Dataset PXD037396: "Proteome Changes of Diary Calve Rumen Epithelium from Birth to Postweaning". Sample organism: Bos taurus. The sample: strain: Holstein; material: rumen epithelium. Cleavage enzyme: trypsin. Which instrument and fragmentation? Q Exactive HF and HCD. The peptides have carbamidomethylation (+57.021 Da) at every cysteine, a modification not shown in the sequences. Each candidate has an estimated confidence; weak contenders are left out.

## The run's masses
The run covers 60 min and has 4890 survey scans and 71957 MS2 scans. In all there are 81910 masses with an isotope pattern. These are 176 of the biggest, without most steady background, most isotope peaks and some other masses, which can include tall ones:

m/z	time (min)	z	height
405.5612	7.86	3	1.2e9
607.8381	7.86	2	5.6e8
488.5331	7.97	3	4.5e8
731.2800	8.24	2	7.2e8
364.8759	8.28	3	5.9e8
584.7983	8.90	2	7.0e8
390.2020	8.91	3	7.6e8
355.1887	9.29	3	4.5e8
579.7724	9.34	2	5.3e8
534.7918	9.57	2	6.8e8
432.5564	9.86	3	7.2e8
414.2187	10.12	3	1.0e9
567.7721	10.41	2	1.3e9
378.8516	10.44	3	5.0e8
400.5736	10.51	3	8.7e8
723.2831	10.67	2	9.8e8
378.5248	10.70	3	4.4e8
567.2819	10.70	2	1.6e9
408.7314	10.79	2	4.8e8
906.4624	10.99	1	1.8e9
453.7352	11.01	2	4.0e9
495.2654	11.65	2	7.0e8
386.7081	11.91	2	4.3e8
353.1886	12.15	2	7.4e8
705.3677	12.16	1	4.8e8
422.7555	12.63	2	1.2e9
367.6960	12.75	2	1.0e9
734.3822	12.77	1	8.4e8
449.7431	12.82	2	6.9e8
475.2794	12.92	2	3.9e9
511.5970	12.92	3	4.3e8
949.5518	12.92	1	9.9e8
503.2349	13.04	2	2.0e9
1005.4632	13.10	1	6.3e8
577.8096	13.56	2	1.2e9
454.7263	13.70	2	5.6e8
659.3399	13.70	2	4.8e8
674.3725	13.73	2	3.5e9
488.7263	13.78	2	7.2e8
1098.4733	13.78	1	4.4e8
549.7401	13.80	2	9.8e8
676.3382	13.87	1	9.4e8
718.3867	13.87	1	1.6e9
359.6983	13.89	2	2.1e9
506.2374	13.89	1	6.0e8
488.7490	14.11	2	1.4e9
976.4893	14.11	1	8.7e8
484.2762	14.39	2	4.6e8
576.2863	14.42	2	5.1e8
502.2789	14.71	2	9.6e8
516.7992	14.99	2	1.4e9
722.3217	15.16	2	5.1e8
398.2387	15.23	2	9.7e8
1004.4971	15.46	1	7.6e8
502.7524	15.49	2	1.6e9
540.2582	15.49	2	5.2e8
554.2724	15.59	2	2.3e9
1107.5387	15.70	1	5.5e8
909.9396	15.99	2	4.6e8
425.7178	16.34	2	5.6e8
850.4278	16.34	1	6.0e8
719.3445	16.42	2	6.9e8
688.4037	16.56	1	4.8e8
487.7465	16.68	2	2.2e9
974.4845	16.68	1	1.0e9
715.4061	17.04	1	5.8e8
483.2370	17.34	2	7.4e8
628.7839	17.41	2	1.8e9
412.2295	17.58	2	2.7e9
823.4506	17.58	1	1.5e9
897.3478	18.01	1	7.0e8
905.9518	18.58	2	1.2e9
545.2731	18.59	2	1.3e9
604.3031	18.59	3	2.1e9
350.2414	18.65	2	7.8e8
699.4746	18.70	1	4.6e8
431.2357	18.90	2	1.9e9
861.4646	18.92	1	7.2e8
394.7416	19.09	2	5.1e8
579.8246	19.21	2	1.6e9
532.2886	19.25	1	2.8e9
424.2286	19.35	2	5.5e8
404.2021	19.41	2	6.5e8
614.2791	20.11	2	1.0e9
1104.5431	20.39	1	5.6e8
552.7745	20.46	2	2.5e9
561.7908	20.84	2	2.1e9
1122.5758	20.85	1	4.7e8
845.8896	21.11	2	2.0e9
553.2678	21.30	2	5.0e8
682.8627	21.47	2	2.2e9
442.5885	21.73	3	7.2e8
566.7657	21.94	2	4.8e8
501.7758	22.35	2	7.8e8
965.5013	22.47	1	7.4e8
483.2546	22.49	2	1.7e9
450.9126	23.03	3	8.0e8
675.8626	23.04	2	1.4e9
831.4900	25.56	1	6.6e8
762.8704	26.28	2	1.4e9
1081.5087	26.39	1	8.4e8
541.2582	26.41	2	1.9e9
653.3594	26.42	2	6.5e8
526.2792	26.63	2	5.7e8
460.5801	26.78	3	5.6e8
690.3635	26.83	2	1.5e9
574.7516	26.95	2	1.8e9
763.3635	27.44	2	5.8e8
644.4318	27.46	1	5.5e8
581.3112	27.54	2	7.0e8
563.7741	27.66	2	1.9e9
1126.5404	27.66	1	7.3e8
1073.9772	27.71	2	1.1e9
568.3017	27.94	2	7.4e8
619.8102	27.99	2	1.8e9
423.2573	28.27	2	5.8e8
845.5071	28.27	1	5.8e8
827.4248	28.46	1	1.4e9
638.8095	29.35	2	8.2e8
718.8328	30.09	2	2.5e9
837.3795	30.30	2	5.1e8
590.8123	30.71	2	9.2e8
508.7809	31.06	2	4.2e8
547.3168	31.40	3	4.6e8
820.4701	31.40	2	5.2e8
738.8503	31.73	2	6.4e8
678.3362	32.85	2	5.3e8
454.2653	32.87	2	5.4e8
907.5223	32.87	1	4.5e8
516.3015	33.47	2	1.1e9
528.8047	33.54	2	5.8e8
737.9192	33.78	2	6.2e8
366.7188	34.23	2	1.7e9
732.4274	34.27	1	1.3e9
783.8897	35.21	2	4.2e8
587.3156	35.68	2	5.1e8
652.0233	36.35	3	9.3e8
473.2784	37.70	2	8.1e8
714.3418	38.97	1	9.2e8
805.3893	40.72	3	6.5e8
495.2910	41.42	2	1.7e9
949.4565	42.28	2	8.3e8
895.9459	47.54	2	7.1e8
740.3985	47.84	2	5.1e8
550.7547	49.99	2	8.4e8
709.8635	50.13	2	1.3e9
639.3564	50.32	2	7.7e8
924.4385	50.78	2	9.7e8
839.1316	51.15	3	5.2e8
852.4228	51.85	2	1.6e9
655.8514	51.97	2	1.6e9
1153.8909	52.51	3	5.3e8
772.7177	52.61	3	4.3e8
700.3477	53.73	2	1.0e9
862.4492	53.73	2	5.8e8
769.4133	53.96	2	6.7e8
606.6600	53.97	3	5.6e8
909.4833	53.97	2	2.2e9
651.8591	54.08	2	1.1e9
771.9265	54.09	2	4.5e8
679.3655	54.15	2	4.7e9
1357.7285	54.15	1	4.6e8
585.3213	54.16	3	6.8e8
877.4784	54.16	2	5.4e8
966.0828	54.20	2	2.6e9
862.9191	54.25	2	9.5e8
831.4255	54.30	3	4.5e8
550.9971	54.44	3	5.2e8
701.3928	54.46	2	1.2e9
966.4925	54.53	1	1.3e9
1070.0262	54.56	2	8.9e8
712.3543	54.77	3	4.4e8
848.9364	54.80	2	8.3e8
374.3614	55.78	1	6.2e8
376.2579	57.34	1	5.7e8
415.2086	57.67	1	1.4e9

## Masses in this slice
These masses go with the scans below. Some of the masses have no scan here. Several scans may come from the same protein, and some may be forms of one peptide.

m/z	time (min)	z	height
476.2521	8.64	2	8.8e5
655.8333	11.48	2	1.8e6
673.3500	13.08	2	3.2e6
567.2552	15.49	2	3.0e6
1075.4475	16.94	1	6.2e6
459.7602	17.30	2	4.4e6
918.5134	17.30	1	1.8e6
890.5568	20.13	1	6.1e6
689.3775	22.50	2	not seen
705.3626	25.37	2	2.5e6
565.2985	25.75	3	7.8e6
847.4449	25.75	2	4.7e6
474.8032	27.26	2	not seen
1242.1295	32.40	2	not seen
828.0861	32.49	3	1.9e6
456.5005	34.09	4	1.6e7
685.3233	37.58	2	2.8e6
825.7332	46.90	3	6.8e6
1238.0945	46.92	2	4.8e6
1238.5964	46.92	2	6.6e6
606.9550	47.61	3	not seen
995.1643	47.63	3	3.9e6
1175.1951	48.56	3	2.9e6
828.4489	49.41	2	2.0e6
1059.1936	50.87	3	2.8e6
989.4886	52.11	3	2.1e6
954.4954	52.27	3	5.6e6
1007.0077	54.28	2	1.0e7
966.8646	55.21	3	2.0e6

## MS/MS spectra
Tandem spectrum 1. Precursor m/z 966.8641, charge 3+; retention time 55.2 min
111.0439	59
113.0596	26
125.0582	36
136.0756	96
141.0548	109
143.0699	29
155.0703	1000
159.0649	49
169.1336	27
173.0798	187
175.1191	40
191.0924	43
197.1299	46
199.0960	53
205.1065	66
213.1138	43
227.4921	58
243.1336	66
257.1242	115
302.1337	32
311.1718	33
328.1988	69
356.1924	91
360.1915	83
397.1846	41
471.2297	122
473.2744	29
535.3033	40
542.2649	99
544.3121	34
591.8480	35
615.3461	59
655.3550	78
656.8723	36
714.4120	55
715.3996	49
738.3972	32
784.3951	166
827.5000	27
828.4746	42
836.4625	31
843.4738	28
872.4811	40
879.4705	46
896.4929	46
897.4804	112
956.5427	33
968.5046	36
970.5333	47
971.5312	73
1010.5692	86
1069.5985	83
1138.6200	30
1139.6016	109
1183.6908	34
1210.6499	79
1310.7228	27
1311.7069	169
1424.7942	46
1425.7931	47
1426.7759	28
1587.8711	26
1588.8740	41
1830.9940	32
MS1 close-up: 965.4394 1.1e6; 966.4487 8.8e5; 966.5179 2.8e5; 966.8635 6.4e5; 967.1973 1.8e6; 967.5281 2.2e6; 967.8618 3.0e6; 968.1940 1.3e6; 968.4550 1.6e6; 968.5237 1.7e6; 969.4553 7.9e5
Candidates:
1. VGAGAPVYLAAVLEYLTAEILELAGN(-nh3)AAR 70%
Fragment matches: 175.1191: y1, 471.2297: y5, 542.2649: y6, 655.3550: y7, 784.3951: y8, 897.4804: y9, 1010.5692: y10, 1139.6016: y11, 1210.6499: y12, 1424.7942: y14, 356.1924: b5, 828.4746: b9, 970.5333: b11, 1069.5985: b12, 1311.7069: b14, 1587.8711: b16, 397.1846: y4-NH3, 199.0960: y4-NH3(2+), 879.4705: y9-H2O, 328.1988: a5, 257.1242: internal-GAGA, 302.1337: internal-TAE, 360.1915: internal-PVY, 473.2744: internal-PVYL, 544.3121: internal-PVYLA, 615.3461: internal-PVYLAA, 136.0756: imm Y, 1425.7931: y14 isotope, 1588.8740: b16 isotope

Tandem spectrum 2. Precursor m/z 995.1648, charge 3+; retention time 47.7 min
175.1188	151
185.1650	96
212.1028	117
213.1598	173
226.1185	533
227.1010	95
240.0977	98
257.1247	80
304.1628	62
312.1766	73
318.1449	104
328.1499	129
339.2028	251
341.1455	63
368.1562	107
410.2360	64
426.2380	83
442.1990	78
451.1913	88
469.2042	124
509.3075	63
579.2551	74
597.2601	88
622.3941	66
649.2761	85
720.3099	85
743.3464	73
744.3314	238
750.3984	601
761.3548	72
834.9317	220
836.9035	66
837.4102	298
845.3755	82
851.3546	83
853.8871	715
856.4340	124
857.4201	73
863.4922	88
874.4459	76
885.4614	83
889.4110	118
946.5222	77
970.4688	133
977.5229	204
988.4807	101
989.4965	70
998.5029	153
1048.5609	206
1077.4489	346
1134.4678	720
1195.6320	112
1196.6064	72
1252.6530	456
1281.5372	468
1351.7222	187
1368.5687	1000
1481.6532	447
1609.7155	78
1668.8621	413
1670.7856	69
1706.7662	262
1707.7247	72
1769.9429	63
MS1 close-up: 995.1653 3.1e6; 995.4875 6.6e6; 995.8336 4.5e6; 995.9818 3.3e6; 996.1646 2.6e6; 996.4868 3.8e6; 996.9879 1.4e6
Candidates:
1. QQQTQFINPETPGYVGFANLPNQVHR 99%
Fragment matches: 175.1188: y1, 312.1766: y2, 750.3984: y6, 863.4922: y7, 977.5229: y8, 1048.5609: y9, 1195.6320: y10, 1252.6530: y11, 1351.7222: y12, 1668.8621: y15, 834.9317: y15(2+), 885.4614: y16(2+), 998.5029: y18(2+), 257.1247: b2, 761.3548: b6, 874.4459: b7, 988.4807: b8, 240.0977: b2-NH3, 368.1562: b3-NH3, 469.2042: b4-NH3, 597.2601: b5-NH3, 743.3464: b6-H2O, 744.3314: b6-NH3, 856.4340: b7-H2O, 857.4201: b7-NH3, 970.4688: b8-H2O, 989.4965: parent-NH3(3+), 318.1449: internal-PGY, 328.1499: internal-PET, 341.1455: internal-NPE
Probable co-eluting peptide: VLAPQISFGPEMASEEER [z=2] - 213.1598: b2, 304.1628: y2, 509.3075: b5, 622.3941: b6, 649.2761: y5, 720.3099: y6, 851.3546: y7, 1077.4489: y9, 1134.4678: y10, 1281.5372: y11, 1368.5687: y12, 1481.6532: y13, 1609.7155: y14, 1706.7662: y15

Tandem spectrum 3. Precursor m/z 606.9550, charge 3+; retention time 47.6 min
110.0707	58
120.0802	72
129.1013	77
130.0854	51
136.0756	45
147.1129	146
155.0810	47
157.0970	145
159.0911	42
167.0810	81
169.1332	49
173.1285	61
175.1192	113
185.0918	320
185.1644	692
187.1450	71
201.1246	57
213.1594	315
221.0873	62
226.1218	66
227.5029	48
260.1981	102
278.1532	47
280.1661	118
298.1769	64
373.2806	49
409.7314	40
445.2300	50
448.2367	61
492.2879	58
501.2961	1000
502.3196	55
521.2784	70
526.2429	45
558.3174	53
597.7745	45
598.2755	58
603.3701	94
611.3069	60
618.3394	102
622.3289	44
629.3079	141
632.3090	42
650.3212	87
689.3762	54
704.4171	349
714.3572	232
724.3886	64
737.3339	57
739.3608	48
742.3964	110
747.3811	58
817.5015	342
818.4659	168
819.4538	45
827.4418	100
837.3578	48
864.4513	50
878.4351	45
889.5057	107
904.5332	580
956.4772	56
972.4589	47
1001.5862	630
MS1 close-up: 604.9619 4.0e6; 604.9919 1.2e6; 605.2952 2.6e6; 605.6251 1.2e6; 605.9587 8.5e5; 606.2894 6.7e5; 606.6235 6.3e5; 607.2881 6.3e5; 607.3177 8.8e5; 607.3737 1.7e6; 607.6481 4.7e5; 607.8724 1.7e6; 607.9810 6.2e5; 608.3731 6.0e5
Candidates:
1. GPELSAQEQMEGLLCR with an M+1 precursor 70%
Fragment matches: 175.1192: y1, 448.2367: y3, 618.3394: y5, 747.3811: y6, 878.4351: y7, 155.0810: b2

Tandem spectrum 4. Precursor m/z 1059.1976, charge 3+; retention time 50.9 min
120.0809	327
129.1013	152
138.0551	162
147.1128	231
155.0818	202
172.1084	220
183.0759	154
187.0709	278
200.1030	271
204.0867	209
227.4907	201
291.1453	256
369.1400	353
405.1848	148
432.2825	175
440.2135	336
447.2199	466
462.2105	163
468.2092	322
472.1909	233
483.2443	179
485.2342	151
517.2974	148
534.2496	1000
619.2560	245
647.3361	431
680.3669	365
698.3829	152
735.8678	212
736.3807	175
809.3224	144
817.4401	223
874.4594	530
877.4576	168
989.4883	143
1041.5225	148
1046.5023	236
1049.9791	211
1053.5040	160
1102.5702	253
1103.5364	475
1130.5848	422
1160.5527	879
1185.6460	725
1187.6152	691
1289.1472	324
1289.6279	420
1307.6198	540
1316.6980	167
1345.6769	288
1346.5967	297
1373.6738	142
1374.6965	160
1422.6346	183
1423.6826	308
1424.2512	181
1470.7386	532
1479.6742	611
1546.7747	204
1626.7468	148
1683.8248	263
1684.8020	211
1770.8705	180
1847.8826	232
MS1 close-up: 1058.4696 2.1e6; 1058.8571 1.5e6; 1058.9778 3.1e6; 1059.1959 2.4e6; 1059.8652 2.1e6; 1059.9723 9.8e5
Candidates:
1. QAEGVLSSQEYVLSHTEMPGTLQAADATIK with an M+1 precursor 90%
Fragment matches: 147.1128: y1, 432.2825: y4, 817.4401: y8, 1185.6460: y12, 1316.6980: y13, 1546.7747: y15, 1683.8248: y16, 1770.8705: y17, 1345.6769: y25(2+), 200.1030: b2, 485.2342: b5, 129.1013: y1-H2O, 183.0759: b2-NH3, 369.1400: b4-NH3, 468.2092: b5-NH3, 172.1084: a2

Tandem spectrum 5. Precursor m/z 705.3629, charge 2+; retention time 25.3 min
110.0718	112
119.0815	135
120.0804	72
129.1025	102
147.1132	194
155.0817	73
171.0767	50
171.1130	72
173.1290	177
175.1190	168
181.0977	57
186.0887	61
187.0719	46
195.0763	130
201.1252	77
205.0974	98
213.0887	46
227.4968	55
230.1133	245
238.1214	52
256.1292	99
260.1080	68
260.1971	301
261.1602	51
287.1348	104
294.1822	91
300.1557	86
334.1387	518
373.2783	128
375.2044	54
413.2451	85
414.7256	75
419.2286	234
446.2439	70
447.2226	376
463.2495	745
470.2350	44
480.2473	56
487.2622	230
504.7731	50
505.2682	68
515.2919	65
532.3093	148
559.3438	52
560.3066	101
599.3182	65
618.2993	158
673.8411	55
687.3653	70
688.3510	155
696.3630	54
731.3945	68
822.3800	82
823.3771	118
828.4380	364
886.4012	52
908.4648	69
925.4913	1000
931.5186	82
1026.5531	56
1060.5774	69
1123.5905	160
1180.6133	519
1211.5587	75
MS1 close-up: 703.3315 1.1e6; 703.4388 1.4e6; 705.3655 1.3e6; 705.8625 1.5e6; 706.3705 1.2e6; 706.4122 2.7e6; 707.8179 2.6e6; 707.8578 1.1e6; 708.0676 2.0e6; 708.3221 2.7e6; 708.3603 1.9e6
Candidates:
1. TQGPTPPIMPQSR 99%
Fragment matches: 175.1190: y1, 487.2622: y4, 618.2993: y5, 828.4380: y7, 414.7256: y7(2+), 925.4913: y8, 463.2495: y8(2+), 1123.5905: y10, 1180.6133: y11, 230.1133: b2, 287.1348: b3, 470.2350: y4-NH3, 908.4648: y8-NH3, 504.7731: y9-H2O(2+), 213.0887: b2-NH3, 696.3630: parent-H2O(2+), 155.0817: internal-GP, 186.0887: internal-QG, 256.1292: internal-GPT

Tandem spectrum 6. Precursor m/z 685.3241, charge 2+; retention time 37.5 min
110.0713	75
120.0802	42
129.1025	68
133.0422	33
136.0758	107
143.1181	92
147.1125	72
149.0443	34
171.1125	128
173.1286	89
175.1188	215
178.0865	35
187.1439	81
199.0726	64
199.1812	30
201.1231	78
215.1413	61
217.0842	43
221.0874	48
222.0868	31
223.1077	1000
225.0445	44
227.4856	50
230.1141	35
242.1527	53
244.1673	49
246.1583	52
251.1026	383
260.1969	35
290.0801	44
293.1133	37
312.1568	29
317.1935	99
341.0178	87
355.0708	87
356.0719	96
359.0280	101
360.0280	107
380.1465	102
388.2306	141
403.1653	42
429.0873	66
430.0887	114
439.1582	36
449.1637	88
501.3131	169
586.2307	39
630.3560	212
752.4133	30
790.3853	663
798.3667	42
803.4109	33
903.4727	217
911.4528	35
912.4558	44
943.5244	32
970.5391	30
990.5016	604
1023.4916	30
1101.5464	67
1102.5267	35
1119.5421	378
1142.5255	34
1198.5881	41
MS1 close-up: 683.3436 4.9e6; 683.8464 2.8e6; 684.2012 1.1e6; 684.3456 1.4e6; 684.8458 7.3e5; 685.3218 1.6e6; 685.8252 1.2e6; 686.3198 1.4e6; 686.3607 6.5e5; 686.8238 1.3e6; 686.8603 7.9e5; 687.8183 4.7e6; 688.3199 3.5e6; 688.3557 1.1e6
Candidates:
1. SYESLCELAAAR 99%
Fragment matches: 175.1188: y1, 246.1583: y2, 317.1935: y3, 388.2306: y4, 501.3131: y5, 630.3560: y6, 790.3853: y7, 903.4727: y8, 990.5016: y9, 1119.5421: y10, 251.1026: b2, 380.1465: b3, 1101.5464: y10-H2O, 1102.5267: y10-NH3, 449.1637: b4-H2O, 223.1077: a2, 173.1286: internal-SL-CO, 201.1231: internal-SL, 290.0801: internal-CE, 293.1133: internal-YE, 403.1653: internal-LCE, 133.0422: imm C(cam), 136.0758: imm Y

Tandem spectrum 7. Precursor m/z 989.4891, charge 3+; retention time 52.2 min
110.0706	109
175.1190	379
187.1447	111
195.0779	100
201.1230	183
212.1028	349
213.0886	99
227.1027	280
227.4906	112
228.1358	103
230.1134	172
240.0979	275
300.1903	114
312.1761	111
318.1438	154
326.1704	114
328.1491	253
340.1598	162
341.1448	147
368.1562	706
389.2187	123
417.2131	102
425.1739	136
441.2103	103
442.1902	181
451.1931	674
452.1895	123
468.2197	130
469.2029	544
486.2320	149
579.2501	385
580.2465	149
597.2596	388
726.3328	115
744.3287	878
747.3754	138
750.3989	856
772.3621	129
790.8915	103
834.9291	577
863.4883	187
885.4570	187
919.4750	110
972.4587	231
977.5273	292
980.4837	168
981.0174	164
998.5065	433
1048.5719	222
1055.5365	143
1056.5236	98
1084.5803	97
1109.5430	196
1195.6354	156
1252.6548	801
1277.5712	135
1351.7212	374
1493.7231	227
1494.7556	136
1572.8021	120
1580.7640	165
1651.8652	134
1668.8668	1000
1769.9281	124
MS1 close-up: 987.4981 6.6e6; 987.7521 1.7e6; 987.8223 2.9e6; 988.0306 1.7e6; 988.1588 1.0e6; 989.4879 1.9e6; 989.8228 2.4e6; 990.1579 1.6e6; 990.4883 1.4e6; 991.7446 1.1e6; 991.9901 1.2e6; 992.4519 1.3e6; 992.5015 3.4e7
Relative to scan 2, this peptide measures about 17.03 Da lighter. The peaks in common include scan 2's y9, y10, y11, y12, y15, y15(2+), y16(2+) and y18(2+). Moved by the same mass: that scan's b2 to 240.0979, b6 to 744.3287.
Candidates:
1. (pyro)-QQQTQFINPETPGYVGFANLPNQVHR 99%
Fragment matches: 175.1190: y1, 312.1761: y2, 750.3989: y6, 863.4883: y7, 977.5273: y8, 1048.5719: y9, 1195.6354: y10, 1252.6548: y11, 1351.7212: y12, 1668.8668: y15, 834.9291: y15(2+), 1769.9281: y16, 885.4570: y16(2+), 998.5065: y18(2+), 1055.5365: y19(2+), 240.0979: b2, 368.1562: b3, 469.2029: b4, 597.2596: b5, 744.3287: b6, 451.1931: b4-H2O, 579.2501: b5-H2O, 212.1028: a2, 340.1598: a3, 441.2103: a4, 227.1027: internal-PE, 228.1358: internal-IN, 230.1134: internal-QT, 318.1438: internal-PGY, 328.1491: internal-PET, 341.1448: internal-NPE, 389.2187: internal-QFI, 417.2131: internal-PGYV, 442.1902: internal-NPET, 486.2320: internal-QQTQ, 110.0706: imm H

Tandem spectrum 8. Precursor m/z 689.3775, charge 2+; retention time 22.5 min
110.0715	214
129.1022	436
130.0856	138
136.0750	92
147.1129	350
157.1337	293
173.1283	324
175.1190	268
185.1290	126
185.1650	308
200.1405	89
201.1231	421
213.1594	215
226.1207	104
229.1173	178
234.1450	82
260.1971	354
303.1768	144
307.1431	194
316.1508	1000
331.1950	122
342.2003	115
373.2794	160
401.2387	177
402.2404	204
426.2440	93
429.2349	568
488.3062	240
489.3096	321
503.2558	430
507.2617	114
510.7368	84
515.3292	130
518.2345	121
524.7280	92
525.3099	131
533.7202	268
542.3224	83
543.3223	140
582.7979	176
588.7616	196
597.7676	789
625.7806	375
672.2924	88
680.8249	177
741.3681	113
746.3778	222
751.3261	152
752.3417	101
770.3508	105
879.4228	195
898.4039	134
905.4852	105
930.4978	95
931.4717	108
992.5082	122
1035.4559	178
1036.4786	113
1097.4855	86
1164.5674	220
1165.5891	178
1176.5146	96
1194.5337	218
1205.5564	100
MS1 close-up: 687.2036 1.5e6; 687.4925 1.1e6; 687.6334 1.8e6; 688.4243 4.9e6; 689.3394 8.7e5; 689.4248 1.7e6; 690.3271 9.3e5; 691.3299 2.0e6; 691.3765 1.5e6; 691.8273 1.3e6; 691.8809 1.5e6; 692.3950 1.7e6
Candidates:
1. LVTALKEDAASMK with an M+1 precursor 85%
Fragment matches: 147.1129: y1, 507.2617: y5, 751.3261: y7, 879.4228: y8, 992.5082: y9, 582.7979: y11(2+), 213.1594: b2, 129.1022: y1-H2O, 130.0856: y1-NH3, 185.1650: a2

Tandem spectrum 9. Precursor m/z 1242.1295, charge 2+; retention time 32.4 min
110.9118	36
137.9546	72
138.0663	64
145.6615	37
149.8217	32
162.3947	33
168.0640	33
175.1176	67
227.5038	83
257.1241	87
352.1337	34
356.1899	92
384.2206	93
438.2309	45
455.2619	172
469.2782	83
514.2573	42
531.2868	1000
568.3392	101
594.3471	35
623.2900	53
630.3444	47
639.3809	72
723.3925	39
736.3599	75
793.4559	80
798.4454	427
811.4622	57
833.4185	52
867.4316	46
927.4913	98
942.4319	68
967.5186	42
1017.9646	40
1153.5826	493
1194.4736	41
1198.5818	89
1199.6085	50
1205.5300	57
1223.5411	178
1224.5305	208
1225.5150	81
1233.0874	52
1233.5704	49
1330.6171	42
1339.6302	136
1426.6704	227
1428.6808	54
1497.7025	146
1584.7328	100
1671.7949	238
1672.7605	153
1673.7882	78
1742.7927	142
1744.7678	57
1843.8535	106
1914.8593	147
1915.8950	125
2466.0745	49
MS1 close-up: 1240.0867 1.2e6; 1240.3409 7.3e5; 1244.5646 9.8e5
Candidates:
1. VVNAAIATASSASGEPEEPAVPSATR with an M+1 precursor 99%
Fragment matches: 175.1176: y1, 531.2868: y5, 630.3444: y6, 798.4454: y8, 927.4913: y9, 1153.5826: y11, 1339.6302: y13, 1426.6704: y14, 1497.7025: y15, 1584.7328: y16, 1671.7949: y17, 1742.7927: y18, 1843.8535: y19, 1914.8593: y20, 384.2206: b4, 455.2619: b5, 568.3392: b6, 639.3809: b7, 811.4622: b9, 514.2573: y5-NH3, 438.2309: b5-NH3, 723.3925: b8-NH3, 793.4559: b9-H2O, 967.5186: b11-H2O, 1233.0874: parent-NH3(2+), 257.1241: internal-NAA, 356.1899: internal-VNAA

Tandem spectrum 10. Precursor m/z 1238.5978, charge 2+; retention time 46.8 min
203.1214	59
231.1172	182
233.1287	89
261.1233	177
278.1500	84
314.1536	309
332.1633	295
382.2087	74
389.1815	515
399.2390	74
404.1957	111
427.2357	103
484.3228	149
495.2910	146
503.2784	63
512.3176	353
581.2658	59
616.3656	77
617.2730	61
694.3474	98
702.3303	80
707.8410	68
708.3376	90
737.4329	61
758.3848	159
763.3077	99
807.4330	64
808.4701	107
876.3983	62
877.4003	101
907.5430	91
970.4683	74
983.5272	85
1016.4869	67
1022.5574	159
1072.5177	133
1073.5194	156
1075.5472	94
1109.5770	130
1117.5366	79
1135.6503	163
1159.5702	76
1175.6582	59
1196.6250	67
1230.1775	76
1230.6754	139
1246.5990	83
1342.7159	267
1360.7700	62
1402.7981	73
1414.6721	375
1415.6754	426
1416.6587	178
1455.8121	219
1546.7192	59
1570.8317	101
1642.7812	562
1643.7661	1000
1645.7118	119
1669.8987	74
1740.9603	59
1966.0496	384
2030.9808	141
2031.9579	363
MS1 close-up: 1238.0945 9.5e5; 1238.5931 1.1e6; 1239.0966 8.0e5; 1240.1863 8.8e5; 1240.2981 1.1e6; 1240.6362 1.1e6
Candidates:
1. VMTIPYQPMPASSPVICAGGQDR with an M+1 precursor 80%
2. VMTIPYQ(deam)PMPASSPVICAGGQDR 10%
The extra dalton could be deamidation or an isotope peak.
Fragment matches (first sequence): 763.3077: y7, 876.3983: y8, 1072.5177: y10, 1159.5702: y11, 1246.5990: y12, 1414.6721: y14, 707.8410: y14(2+), 1642.7812: y16, 2030.9808: y19, 231.1172: b2, 332.1633: b3, 877.4003: y17-NH3(2+), 314.1536: b3-H2O, 427.2357: b4-H2O, 203.1214: a2, 389.1815: internal-PYQ, 617.2730: internal-PYQPM, 708.3376: y14(2+) isotope, 1073.5194: y10 isotope, 1415.6754: y14 isotope

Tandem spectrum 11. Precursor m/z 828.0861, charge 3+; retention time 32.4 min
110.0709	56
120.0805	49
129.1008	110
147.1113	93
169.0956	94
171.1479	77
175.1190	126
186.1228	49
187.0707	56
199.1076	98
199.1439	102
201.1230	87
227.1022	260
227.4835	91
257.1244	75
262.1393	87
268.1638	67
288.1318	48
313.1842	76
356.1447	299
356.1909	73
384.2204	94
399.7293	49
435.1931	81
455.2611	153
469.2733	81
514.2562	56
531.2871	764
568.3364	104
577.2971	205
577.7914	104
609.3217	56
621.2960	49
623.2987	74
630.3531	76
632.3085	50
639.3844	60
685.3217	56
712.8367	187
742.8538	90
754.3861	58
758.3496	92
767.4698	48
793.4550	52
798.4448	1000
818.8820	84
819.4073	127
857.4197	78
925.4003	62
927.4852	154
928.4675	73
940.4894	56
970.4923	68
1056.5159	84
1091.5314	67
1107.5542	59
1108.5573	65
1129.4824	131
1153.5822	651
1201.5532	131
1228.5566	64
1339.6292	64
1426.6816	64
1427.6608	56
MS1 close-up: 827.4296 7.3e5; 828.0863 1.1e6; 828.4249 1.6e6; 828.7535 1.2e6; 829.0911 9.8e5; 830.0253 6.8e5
Candidates:
1. VVNAAIATASSASGEPEEPAVPSATR 99%
Fragment matches: 175.1190: y1, 531.2871: y5, 630.3531: y6, 798.4448: y8, 399.7293: y8(2+), 927.4852: y9, 1056.5159: y10, 1153.5822: y11, 577.2971: y11(2+), 1339.6292: y13, 1426.6816: y14, 199.1439: b2, 313.1842: b3, 384.2204: b4, 455.2611: b5, 568.3364: b6, 639.3844: b7, 514.2562: y5-NH3, 793.4550: b9-H2O, 171.1479: a2, 169.0956: internal-PA, 187.0707: internal-GE, 199.1076: internal-EP-CO, 227.1022: internal-EP, 257.1244: internal-NAA, 268.1638: internal-PAV, 356.1447: internal-EPE, 356.1909: internal-VNAA, 623.2987: internal-PEEPAV

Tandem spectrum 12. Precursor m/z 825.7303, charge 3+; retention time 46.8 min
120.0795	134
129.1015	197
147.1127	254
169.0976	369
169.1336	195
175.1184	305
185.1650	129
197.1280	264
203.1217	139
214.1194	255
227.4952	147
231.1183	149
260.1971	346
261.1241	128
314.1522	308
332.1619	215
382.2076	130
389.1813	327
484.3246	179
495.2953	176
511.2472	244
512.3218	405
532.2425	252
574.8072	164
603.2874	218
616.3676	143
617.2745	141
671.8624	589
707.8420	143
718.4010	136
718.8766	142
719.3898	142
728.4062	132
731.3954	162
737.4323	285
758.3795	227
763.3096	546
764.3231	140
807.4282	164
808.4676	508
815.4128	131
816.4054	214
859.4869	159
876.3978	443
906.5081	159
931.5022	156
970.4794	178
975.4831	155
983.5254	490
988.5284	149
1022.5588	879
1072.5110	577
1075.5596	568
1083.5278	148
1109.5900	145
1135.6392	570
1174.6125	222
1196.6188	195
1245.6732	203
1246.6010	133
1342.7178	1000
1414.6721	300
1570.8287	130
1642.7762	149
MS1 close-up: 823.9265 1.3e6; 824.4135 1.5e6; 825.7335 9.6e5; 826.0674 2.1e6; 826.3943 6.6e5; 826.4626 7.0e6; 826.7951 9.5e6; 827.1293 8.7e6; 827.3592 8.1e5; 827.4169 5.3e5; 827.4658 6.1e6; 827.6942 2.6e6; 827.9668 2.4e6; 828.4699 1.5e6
Candidates:
1. VMTIPYQPMPASSPVICAGGQDR 99%
Fragment matches: 175.1184: y1, 532.2425: y5, 603.2874: y6, 763.3096: y7, 876.3978: y8, 975.4831: y9, 1072.5110: y10, 1246.6010: y12, 1414.6721: y14, 707.8420: y14(2+), 1642.7762: y16, 231.1183: b2, 332.1619: b3, 314.1522: b3-H2O, 815.4128: b7-H2O, 816.4054: b7-NH3, 203.1217: a2, 389.1813: internal-PYQ, 617.2745: internal-PYQPM

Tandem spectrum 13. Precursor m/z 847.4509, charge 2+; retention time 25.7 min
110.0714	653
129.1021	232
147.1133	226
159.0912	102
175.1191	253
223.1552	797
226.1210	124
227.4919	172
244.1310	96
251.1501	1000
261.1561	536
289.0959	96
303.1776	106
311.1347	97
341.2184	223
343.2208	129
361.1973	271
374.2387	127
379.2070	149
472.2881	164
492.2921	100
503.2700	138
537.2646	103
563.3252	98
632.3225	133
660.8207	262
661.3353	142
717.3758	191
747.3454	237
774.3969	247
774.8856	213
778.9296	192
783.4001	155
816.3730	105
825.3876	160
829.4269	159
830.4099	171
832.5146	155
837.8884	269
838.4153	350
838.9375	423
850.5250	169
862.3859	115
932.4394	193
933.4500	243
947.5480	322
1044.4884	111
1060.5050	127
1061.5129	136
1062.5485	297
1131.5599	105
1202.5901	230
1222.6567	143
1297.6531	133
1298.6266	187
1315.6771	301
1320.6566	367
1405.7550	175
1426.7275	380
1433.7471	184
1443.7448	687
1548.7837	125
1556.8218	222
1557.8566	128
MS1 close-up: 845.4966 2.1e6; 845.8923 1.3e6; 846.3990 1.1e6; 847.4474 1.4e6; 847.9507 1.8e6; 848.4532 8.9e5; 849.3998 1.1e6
Candidates:
1. HLELAIRNDEELNK 98%
Fragment matches: 147.1133: y1, 261.1561: y2, 374.2387: y3, 632.3225: y5, 747.3454: y6, 1443.7448: y12, 1556.8218: y13, 778.9296: y13(2+), 251.1501: b2, 947.5480: b8, 1062.5485: b9, 1320.6566: b11, 660.8207: b11(2+), 1433.7471: b12, 717.3758: b12(2+), 774.3969: b13(2+), 129.1021: y1-H2O, 244.1310: y2-NH3, 1297.6531: y11-NH3, 1426.7275: y12-NH3, 223.1552: a2, 838.9375: parent-NH3(2+), 110.0714: imm H

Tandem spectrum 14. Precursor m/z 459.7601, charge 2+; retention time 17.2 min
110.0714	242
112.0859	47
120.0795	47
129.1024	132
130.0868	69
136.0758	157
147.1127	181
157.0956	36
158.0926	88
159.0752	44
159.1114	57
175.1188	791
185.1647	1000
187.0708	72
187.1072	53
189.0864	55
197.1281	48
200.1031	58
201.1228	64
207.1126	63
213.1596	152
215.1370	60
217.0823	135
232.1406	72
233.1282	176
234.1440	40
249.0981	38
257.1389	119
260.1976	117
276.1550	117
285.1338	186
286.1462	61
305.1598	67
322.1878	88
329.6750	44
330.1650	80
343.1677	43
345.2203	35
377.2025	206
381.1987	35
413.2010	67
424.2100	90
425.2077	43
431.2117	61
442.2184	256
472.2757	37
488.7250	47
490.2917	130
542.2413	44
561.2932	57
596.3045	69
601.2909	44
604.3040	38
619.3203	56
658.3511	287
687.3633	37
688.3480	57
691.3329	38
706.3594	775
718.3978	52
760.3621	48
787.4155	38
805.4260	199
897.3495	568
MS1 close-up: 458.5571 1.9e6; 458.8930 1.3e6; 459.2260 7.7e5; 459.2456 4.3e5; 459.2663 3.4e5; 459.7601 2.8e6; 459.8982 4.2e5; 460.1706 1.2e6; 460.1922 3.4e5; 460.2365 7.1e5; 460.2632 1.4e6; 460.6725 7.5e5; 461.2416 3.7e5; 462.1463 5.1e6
Candidates:
1. LVSELTEK 99%
Fragment matches: 147.1127: y1, 276.1550: y2, 377.2025: y3, 490.2917: y4, 706.3594: y6, 805.4260: y7, 213.1596: b2, 129.1024: y1-H2O, 130.0868: y1-NH3, 472.2757: y4-H2O, 688.3480: y6-H2O, 787.4155: y7-H2O, 185.1647: a2, 330.1650: internal-SEL, 431.2117: internal-SELT

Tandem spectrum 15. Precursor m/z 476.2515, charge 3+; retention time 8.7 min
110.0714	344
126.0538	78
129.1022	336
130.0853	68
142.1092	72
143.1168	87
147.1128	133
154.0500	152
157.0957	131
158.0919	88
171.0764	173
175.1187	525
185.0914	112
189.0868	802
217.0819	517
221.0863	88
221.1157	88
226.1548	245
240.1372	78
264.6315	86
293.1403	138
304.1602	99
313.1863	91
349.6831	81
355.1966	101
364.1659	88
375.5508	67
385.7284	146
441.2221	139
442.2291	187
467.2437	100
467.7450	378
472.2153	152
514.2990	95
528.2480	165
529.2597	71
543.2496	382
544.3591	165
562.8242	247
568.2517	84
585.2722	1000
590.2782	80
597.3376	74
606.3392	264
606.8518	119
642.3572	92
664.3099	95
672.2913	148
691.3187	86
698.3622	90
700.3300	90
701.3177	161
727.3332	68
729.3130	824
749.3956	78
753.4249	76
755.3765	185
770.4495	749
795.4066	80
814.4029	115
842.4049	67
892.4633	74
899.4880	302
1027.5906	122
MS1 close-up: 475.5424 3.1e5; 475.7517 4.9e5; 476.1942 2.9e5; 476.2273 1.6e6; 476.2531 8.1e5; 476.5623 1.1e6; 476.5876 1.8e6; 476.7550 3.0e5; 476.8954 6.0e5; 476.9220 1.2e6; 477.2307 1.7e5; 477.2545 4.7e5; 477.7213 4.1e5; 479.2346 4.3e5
Candidates:
1. EQWLN(deam)GLALPER 85%
2. EQ(deam)WLNGLALPER 10%
Positional isomers that this scan does not fully resolve.
Fragment matches (first sequence): 175.1187: y1, 304.1602: y2, 514.2990: y4, 672.2913: b5, 729.3130: b6, 842.4049: b7, 158.0919: y1-NH3, 814.4029: a7

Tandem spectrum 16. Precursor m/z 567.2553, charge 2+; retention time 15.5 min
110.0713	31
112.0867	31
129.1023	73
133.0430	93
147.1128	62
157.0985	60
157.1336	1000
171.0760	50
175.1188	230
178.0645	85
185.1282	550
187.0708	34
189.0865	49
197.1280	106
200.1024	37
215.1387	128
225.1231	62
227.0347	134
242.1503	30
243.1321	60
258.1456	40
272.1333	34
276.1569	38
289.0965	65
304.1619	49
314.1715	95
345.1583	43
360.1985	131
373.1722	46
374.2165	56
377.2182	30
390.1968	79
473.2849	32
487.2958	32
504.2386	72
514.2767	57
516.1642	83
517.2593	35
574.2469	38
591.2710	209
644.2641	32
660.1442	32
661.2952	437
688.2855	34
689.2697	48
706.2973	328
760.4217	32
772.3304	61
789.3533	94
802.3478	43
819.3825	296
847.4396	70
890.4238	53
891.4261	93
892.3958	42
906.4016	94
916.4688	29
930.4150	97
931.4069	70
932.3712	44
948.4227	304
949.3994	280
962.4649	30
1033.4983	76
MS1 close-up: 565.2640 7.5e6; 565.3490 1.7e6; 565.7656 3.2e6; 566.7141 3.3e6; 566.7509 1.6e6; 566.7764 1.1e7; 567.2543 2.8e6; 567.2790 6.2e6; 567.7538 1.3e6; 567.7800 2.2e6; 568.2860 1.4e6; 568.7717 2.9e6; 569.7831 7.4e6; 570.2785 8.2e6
Candidates:
1. ALCQPMEER 99%
Fragment matches: 175.1188: y1, 304.1619: y2, 661.2952: y5, 789.3533: y6, 185.1282: b2, 345.1583: b3, 644.2641: y5-NH3, 772.3304: y6-NH3, 157.1336: a2, 289.0965: internal-CQ, 112.0867: imm R-NH3, 133.0430: imm C(cam)
Probable co-eluting peptide: ALELDSNNEK [z=2] - 147.1128: y1, 276.1569: y2, 314.1715: b3, 390.1968: y3, 504.2386: y4, 591.2710: y5, 706.2973: y6, 819.3825: y7, 948.4227: y8

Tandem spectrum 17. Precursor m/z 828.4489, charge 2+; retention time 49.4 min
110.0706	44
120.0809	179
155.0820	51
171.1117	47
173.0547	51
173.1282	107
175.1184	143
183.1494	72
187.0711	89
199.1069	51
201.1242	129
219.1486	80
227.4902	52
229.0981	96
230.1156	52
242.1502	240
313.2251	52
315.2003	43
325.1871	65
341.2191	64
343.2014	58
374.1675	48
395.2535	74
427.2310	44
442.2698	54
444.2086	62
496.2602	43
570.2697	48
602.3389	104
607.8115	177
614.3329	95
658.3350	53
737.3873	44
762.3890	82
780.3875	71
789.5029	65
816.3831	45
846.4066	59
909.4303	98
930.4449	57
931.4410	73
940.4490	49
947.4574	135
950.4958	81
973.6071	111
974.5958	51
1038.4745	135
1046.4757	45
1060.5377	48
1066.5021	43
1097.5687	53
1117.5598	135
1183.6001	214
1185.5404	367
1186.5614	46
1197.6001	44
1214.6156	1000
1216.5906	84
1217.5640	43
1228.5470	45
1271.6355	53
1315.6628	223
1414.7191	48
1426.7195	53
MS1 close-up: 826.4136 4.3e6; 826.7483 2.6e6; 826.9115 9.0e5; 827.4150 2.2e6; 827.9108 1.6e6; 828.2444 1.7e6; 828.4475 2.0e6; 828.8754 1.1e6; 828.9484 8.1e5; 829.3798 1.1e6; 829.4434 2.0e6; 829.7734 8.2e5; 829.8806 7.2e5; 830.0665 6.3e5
Candidates:
1. AGIVTPGLTEDQLWR 90%
Fragment matches: 175.1184: y1, 602.3389: y4, 846.4066: y6, 947.4574: y7, 1060.5377: y8, 1117.5598: y9, 1214.6156: y10, 607.8115: y10(2+), 1315.6628: y11, 658.3350: y11(2+), 1414.7191: y12, 242.1502: b3, 341.2191: b4, 442.2698: b5, 930.4449: y7-NH3, 1197.6001: y10-NH3, 313.2251: a4, 155.0820: internal-PG, 171.1117: internal-GI, 173.1282: internal-VT-CO, 199.1069: internal-TP, 201.1242: internal-VT
Probable co-eluting peptide: GDEGIFEESFIEER [z=2] - 173.0547: b2, 780.3875: y6, 909.4303: y7, 1038.4745: y8, 1185.5404: y9

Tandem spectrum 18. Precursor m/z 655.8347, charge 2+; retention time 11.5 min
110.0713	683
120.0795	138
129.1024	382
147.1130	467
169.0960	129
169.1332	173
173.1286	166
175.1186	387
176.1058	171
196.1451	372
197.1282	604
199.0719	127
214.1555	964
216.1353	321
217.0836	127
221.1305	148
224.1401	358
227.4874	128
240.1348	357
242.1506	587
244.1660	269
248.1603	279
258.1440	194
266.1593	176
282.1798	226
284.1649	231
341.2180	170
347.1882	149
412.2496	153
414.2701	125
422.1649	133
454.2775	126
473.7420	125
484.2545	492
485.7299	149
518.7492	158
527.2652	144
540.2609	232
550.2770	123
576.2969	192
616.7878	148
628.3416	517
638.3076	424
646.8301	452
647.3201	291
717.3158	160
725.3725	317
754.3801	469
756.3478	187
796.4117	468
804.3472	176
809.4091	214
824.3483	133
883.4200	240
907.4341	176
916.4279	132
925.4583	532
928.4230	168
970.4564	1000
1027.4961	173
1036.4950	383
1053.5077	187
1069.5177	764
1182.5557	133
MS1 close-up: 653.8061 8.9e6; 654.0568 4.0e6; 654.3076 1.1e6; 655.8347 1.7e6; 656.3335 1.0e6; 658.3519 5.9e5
Candidates:
1. QLVSEGNVHAEK 99%
Fragment matches: 147.1130: y1, 347.1882: y3, 484.2545: y4, 754.3801: y7, 883.4200: y8, 970.4564: y9, 485.7299: y9(2+), 1069.5177: y10, 242.1506: b2, 341.2180: b3, 129.1024: y1-H2O, 258.1440: y2-H2O, 224.1401: b2-H2O, 540.2609: b5-NH3, 809.4091: b8-H2O, 473.7420: b9-H2O(2+), 214.1555: a2, 646.8301: parent-H2O(2+), 647.3201: parent-NH3(2+), 110.0713: imm H

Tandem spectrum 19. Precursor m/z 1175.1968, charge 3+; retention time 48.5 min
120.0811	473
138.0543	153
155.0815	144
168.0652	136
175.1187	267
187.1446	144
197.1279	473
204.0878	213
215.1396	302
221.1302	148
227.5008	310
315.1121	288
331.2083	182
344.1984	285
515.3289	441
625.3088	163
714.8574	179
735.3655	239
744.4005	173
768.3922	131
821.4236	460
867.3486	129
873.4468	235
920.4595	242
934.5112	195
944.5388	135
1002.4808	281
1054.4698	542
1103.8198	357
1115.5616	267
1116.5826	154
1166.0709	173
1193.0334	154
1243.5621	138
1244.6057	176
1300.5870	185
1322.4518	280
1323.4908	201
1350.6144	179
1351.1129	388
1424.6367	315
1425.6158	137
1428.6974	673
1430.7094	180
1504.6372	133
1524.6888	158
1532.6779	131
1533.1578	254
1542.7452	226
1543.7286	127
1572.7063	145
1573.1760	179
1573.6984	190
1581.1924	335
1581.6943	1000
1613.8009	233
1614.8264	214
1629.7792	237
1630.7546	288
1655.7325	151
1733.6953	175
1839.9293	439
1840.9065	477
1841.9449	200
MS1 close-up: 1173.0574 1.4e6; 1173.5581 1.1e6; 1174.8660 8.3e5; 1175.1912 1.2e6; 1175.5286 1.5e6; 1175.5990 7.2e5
Candidates:
1. ITFPGCFTNTCCSHPLSN(deam)PSELEENDAIGVR 75%
2. ITFPGCFTN(deam)TCCSHPLSNPSELEENDAIGVR 5%
Positional isomers that this scan does not fully resolve.
Fragment matches (first sequence): 175.1187: y1, 331.2083: y3, 515.3289: y5, 744.4005: y7, 873.4468: y8, 1002.4808: y9, 1115.5616: y10, 1244.6057: y11, 1428.6974: y13, 714.8574: y13(2+), 1543.7286: y14, 1630.7546: y15, 1840.9065: y17, 1193.0334: y21(2+), 1243.5621: y22(2+), 1300.5870: y23(2+), 1351.1129: y24(2+), 1424.6367: y25(2+), 1504.6372: y26(2+), 1533.1578: y27(2+), 1581.6943: y28(2+), 1103.8198: y29(3+), 215.1396: b2, 1572.7063: y28-H2O(2+), 1573.1760: y28-NH3(2+), 197.1279: b2-H2O, 344.1984: b3-H2O, 187.1446: a2, 155.0815: internal-PG, 315.1121: internal-PGC, 120.0811: imm F

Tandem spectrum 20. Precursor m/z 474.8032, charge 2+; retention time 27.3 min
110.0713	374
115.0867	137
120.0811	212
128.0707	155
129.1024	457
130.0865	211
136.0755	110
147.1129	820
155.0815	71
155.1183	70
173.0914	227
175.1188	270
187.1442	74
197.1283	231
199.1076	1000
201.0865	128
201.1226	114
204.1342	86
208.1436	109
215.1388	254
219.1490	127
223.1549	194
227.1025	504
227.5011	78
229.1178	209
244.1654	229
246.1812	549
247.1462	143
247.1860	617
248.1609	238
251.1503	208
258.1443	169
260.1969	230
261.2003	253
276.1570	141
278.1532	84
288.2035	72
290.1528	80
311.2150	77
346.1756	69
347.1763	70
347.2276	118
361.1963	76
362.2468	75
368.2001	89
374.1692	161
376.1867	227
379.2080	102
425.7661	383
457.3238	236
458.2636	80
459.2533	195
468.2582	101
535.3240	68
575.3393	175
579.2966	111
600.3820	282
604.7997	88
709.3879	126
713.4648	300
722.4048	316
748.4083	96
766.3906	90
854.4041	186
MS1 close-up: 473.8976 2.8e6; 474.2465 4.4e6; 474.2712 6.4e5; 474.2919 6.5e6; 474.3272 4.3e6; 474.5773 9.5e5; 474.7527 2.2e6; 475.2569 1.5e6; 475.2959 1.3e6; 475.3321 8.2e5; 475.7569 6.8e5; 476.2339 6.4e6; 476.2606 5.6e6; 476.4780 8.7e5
Candidates: no reliable match

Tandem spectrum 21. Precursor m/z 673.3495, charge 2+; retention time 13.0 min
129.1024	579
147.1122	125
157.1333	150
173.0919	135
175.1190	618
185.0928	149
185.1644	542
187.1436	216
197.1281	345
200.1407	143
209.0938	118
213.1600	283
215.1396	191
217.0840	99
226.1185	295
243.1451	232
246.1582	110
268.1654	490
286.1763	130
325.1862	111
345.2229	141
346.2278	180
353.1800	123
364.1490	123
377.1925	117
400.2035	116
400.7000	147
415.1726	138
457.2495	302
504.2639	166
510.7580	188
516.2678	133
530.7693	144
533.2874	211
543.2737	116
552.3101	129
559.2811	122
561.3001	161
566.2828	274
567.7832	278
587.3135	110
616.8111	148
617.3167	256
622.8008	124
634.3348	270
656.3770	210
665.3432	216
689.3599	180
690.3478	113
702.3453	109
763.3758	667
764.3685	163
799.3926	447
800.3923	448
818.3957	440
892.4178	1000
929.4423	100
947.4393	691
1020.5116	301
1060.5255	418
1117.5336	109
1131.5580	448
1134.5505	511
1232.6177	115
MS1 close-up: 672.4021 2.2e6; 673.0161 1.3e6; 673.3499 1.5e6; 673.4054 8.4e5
Candidates:
1. LTALEEQEKER 99%
Fragment matches: 175.1190: y1, 561.3001: y4, 689.3599: y5, 818.3957: y6, 947.4393: y7, 1060.5255: y8, 530.7693: y8(2+), 1131.5580: y9, 566.2828: y9(2+), 1232.6177: y10, 616.8111: y10(2+), 215.1396: b2, 286.1763: b3, 800.3923: y6-H2O, 400.7000: y6-H2O(2+), 929.4423: y7-H2O, 197.1281: b2-H2O, 268.1654: b3-H2O, 187.1436: a2
Probable co-eluting peptide: AKPSPAPPPTTTAPDASGPQK [z=3] - 147.1122: y1, 200.1407: b2, 552.3101: b6, 587.3135: y6, 702.3453: y7, 799.3926: y8

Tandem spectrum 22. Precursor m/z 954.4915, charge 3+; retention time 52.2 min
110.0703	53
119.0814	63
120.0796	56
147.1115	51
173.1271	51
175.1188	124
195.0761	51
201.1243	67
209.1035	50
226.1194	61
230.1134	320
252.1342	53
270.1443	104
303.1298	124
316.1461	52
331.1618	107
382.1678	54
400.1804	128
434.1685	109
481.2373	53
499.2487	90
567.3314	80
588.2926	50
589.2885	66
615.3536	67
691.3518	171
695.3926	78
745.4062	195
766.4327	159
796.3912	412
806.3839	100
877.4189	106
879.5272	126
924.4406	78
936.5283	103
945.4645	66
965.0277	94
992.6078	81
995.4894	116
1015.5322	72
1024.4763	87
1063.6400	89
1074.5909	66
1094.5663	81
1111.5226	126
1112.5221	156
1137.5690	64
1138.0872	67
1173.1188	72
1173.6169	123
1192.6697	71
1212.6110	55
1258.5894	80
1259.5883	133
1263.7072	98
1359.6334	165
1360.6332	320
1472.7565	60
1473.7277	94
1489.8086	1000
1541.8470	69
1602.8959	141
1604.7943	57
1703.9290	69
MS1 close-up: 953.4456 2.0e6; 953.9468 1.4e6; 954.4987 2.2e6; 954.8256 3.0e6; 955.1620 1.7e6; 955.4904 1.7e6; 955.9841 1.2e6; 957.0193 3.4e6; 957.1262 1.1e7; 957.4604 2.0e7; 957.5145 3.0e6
Candidates:
1. TQTSVASEEGPATLPEAEALLAQHAALR 99%
Fragment matches: 175.1188: y1, 567.3314: y5, 695.3926: y6, 766.4327: y7, 879.5272: y8, 992.6078: y9, 1063.6400: y10, 1192.6697: y11, 1263.7072: y12, 1489.8086: y14, 745.4062: y14(2+), 1602.8959: y15, 1703.9290: y16, 936.5283: y18(2+), 965.0277: y19(2+), 1137.5690: y22(2+), 1173.1188: y23(2+), 230.1134: b2, 331.1618: b3, 588.2926: b6, 1259.5883: b13, 1472.7565: y14-NH3, 400.1804: b4-H2O, 499.2487: b5-H2O, 209.1035: internal-HA, 226.1194: internal-GPA, 252.1342: internal-PAT-H2O, 270.1443: internal-PAT, 110.0703: imm H, 1173.6169: y23(2+) isotope

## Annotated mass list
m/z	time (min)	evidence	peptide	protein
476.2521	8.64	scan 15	EQWLN(deam)GLALPER (site uncertain)	SPTBN2
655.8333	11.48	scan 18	QLVSEGNVHAEK	SPTBN2
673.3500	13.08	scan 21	LTALEEQEKER	SPTBN2
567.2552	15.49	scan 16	ALCQPMEER	SPTBN2
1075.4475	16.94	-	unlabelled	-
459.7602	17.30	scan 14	LVSELTEK	KTN1
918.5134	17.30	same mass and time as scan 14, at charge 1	LVSELTEK	KTN1
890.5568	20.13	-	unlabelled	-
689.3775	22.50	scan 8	LVTALKEDAASMK with an M+1 precursor	KTN1
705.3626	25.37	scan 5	TQGPTPPIMPQSR	SPTBN2
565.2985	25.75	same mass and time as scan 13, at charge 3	HLELAIRNDEELNK	H2AJ (or a close relative)
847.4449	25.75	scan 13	HLELAIRNDEELNK	H2AJ (or a close relative)
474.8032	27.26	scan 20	unlabelled	-
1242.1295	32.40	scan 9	VVNAAIATASSASGEPEEPAVPSATR with an M+1 precursor	SPTBN2
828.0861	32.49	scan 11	VVNAAIATASSASGEPEEPAVPSATR	SPTBN2
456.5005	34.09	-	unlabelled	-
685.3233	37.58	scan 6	SYESLCELAAAR	SPTBN2
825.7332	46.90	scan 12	VMTIPYQPMPASSPVICAGGQDR	PCBP1
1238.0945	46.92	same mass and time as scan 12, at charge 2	VMTIPYQPMPASSPVICAGGQDR	PCBP1
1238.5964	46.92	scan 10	VMTIPYQPMPASSPVICAGGQDR with an M+1 precursor (uncertain)	PCBP1
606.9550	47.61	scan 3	GPELSAQEQMEGLLCR with an M+1 precursor (uncertain)	SPTBN2, if the peptide is right
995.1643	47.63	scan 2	QQQTQFINPETPGYVGFANLPNQVHR	SEPTIN2
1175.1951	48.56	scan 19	ITFPGCFTNTCCSHPLSN(deam)PSELEENDAIGVR (uncertain)	IDI1, if the peptide is right
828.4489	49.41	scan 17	AGIVTPGLTEDQLWR	SFXN3
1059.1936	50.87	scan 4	QAEGVLSSQEYVLSHTEMPGTLQAADATIK with an M+1 precursor	SPTBN2
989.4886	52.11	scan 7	(pyro)-QQQTQFINPETPGYVGFANLPNQVHR	SEPTIN2
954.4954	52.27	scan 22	TQTSVASEEGPATLPEAEALLAQHAALR	SPTBN2
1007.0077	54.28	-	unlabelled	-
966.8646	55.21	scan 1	VGAGAPVYLAAVLEYLTAEILELAGN(-nh3)AAR (uncertain)	H2AJ (or a close relative), if the peptide is right

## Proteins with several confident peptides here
- Scans 4, 5, 6, 9, 11, 15, 16, 18, 21 and 22: 9 peptides of Spectrin beta chain (SPTBN2, A0AAA9TLS4). These scans cover residues 650-661, 900-911, 1112-1139, 1211-1240, 1265-1276, 1500-1508, 2103-2113, 2209-2221 and 2345-2370 of its 2413 residues. Scan 3 may belong here too.
- Scans 8 and 14: 2 peptides of Kinectin 1 (KTN1, A0AAA9SFW6). These scans cover residues 340-352 and 458-465 of its 1357 residues.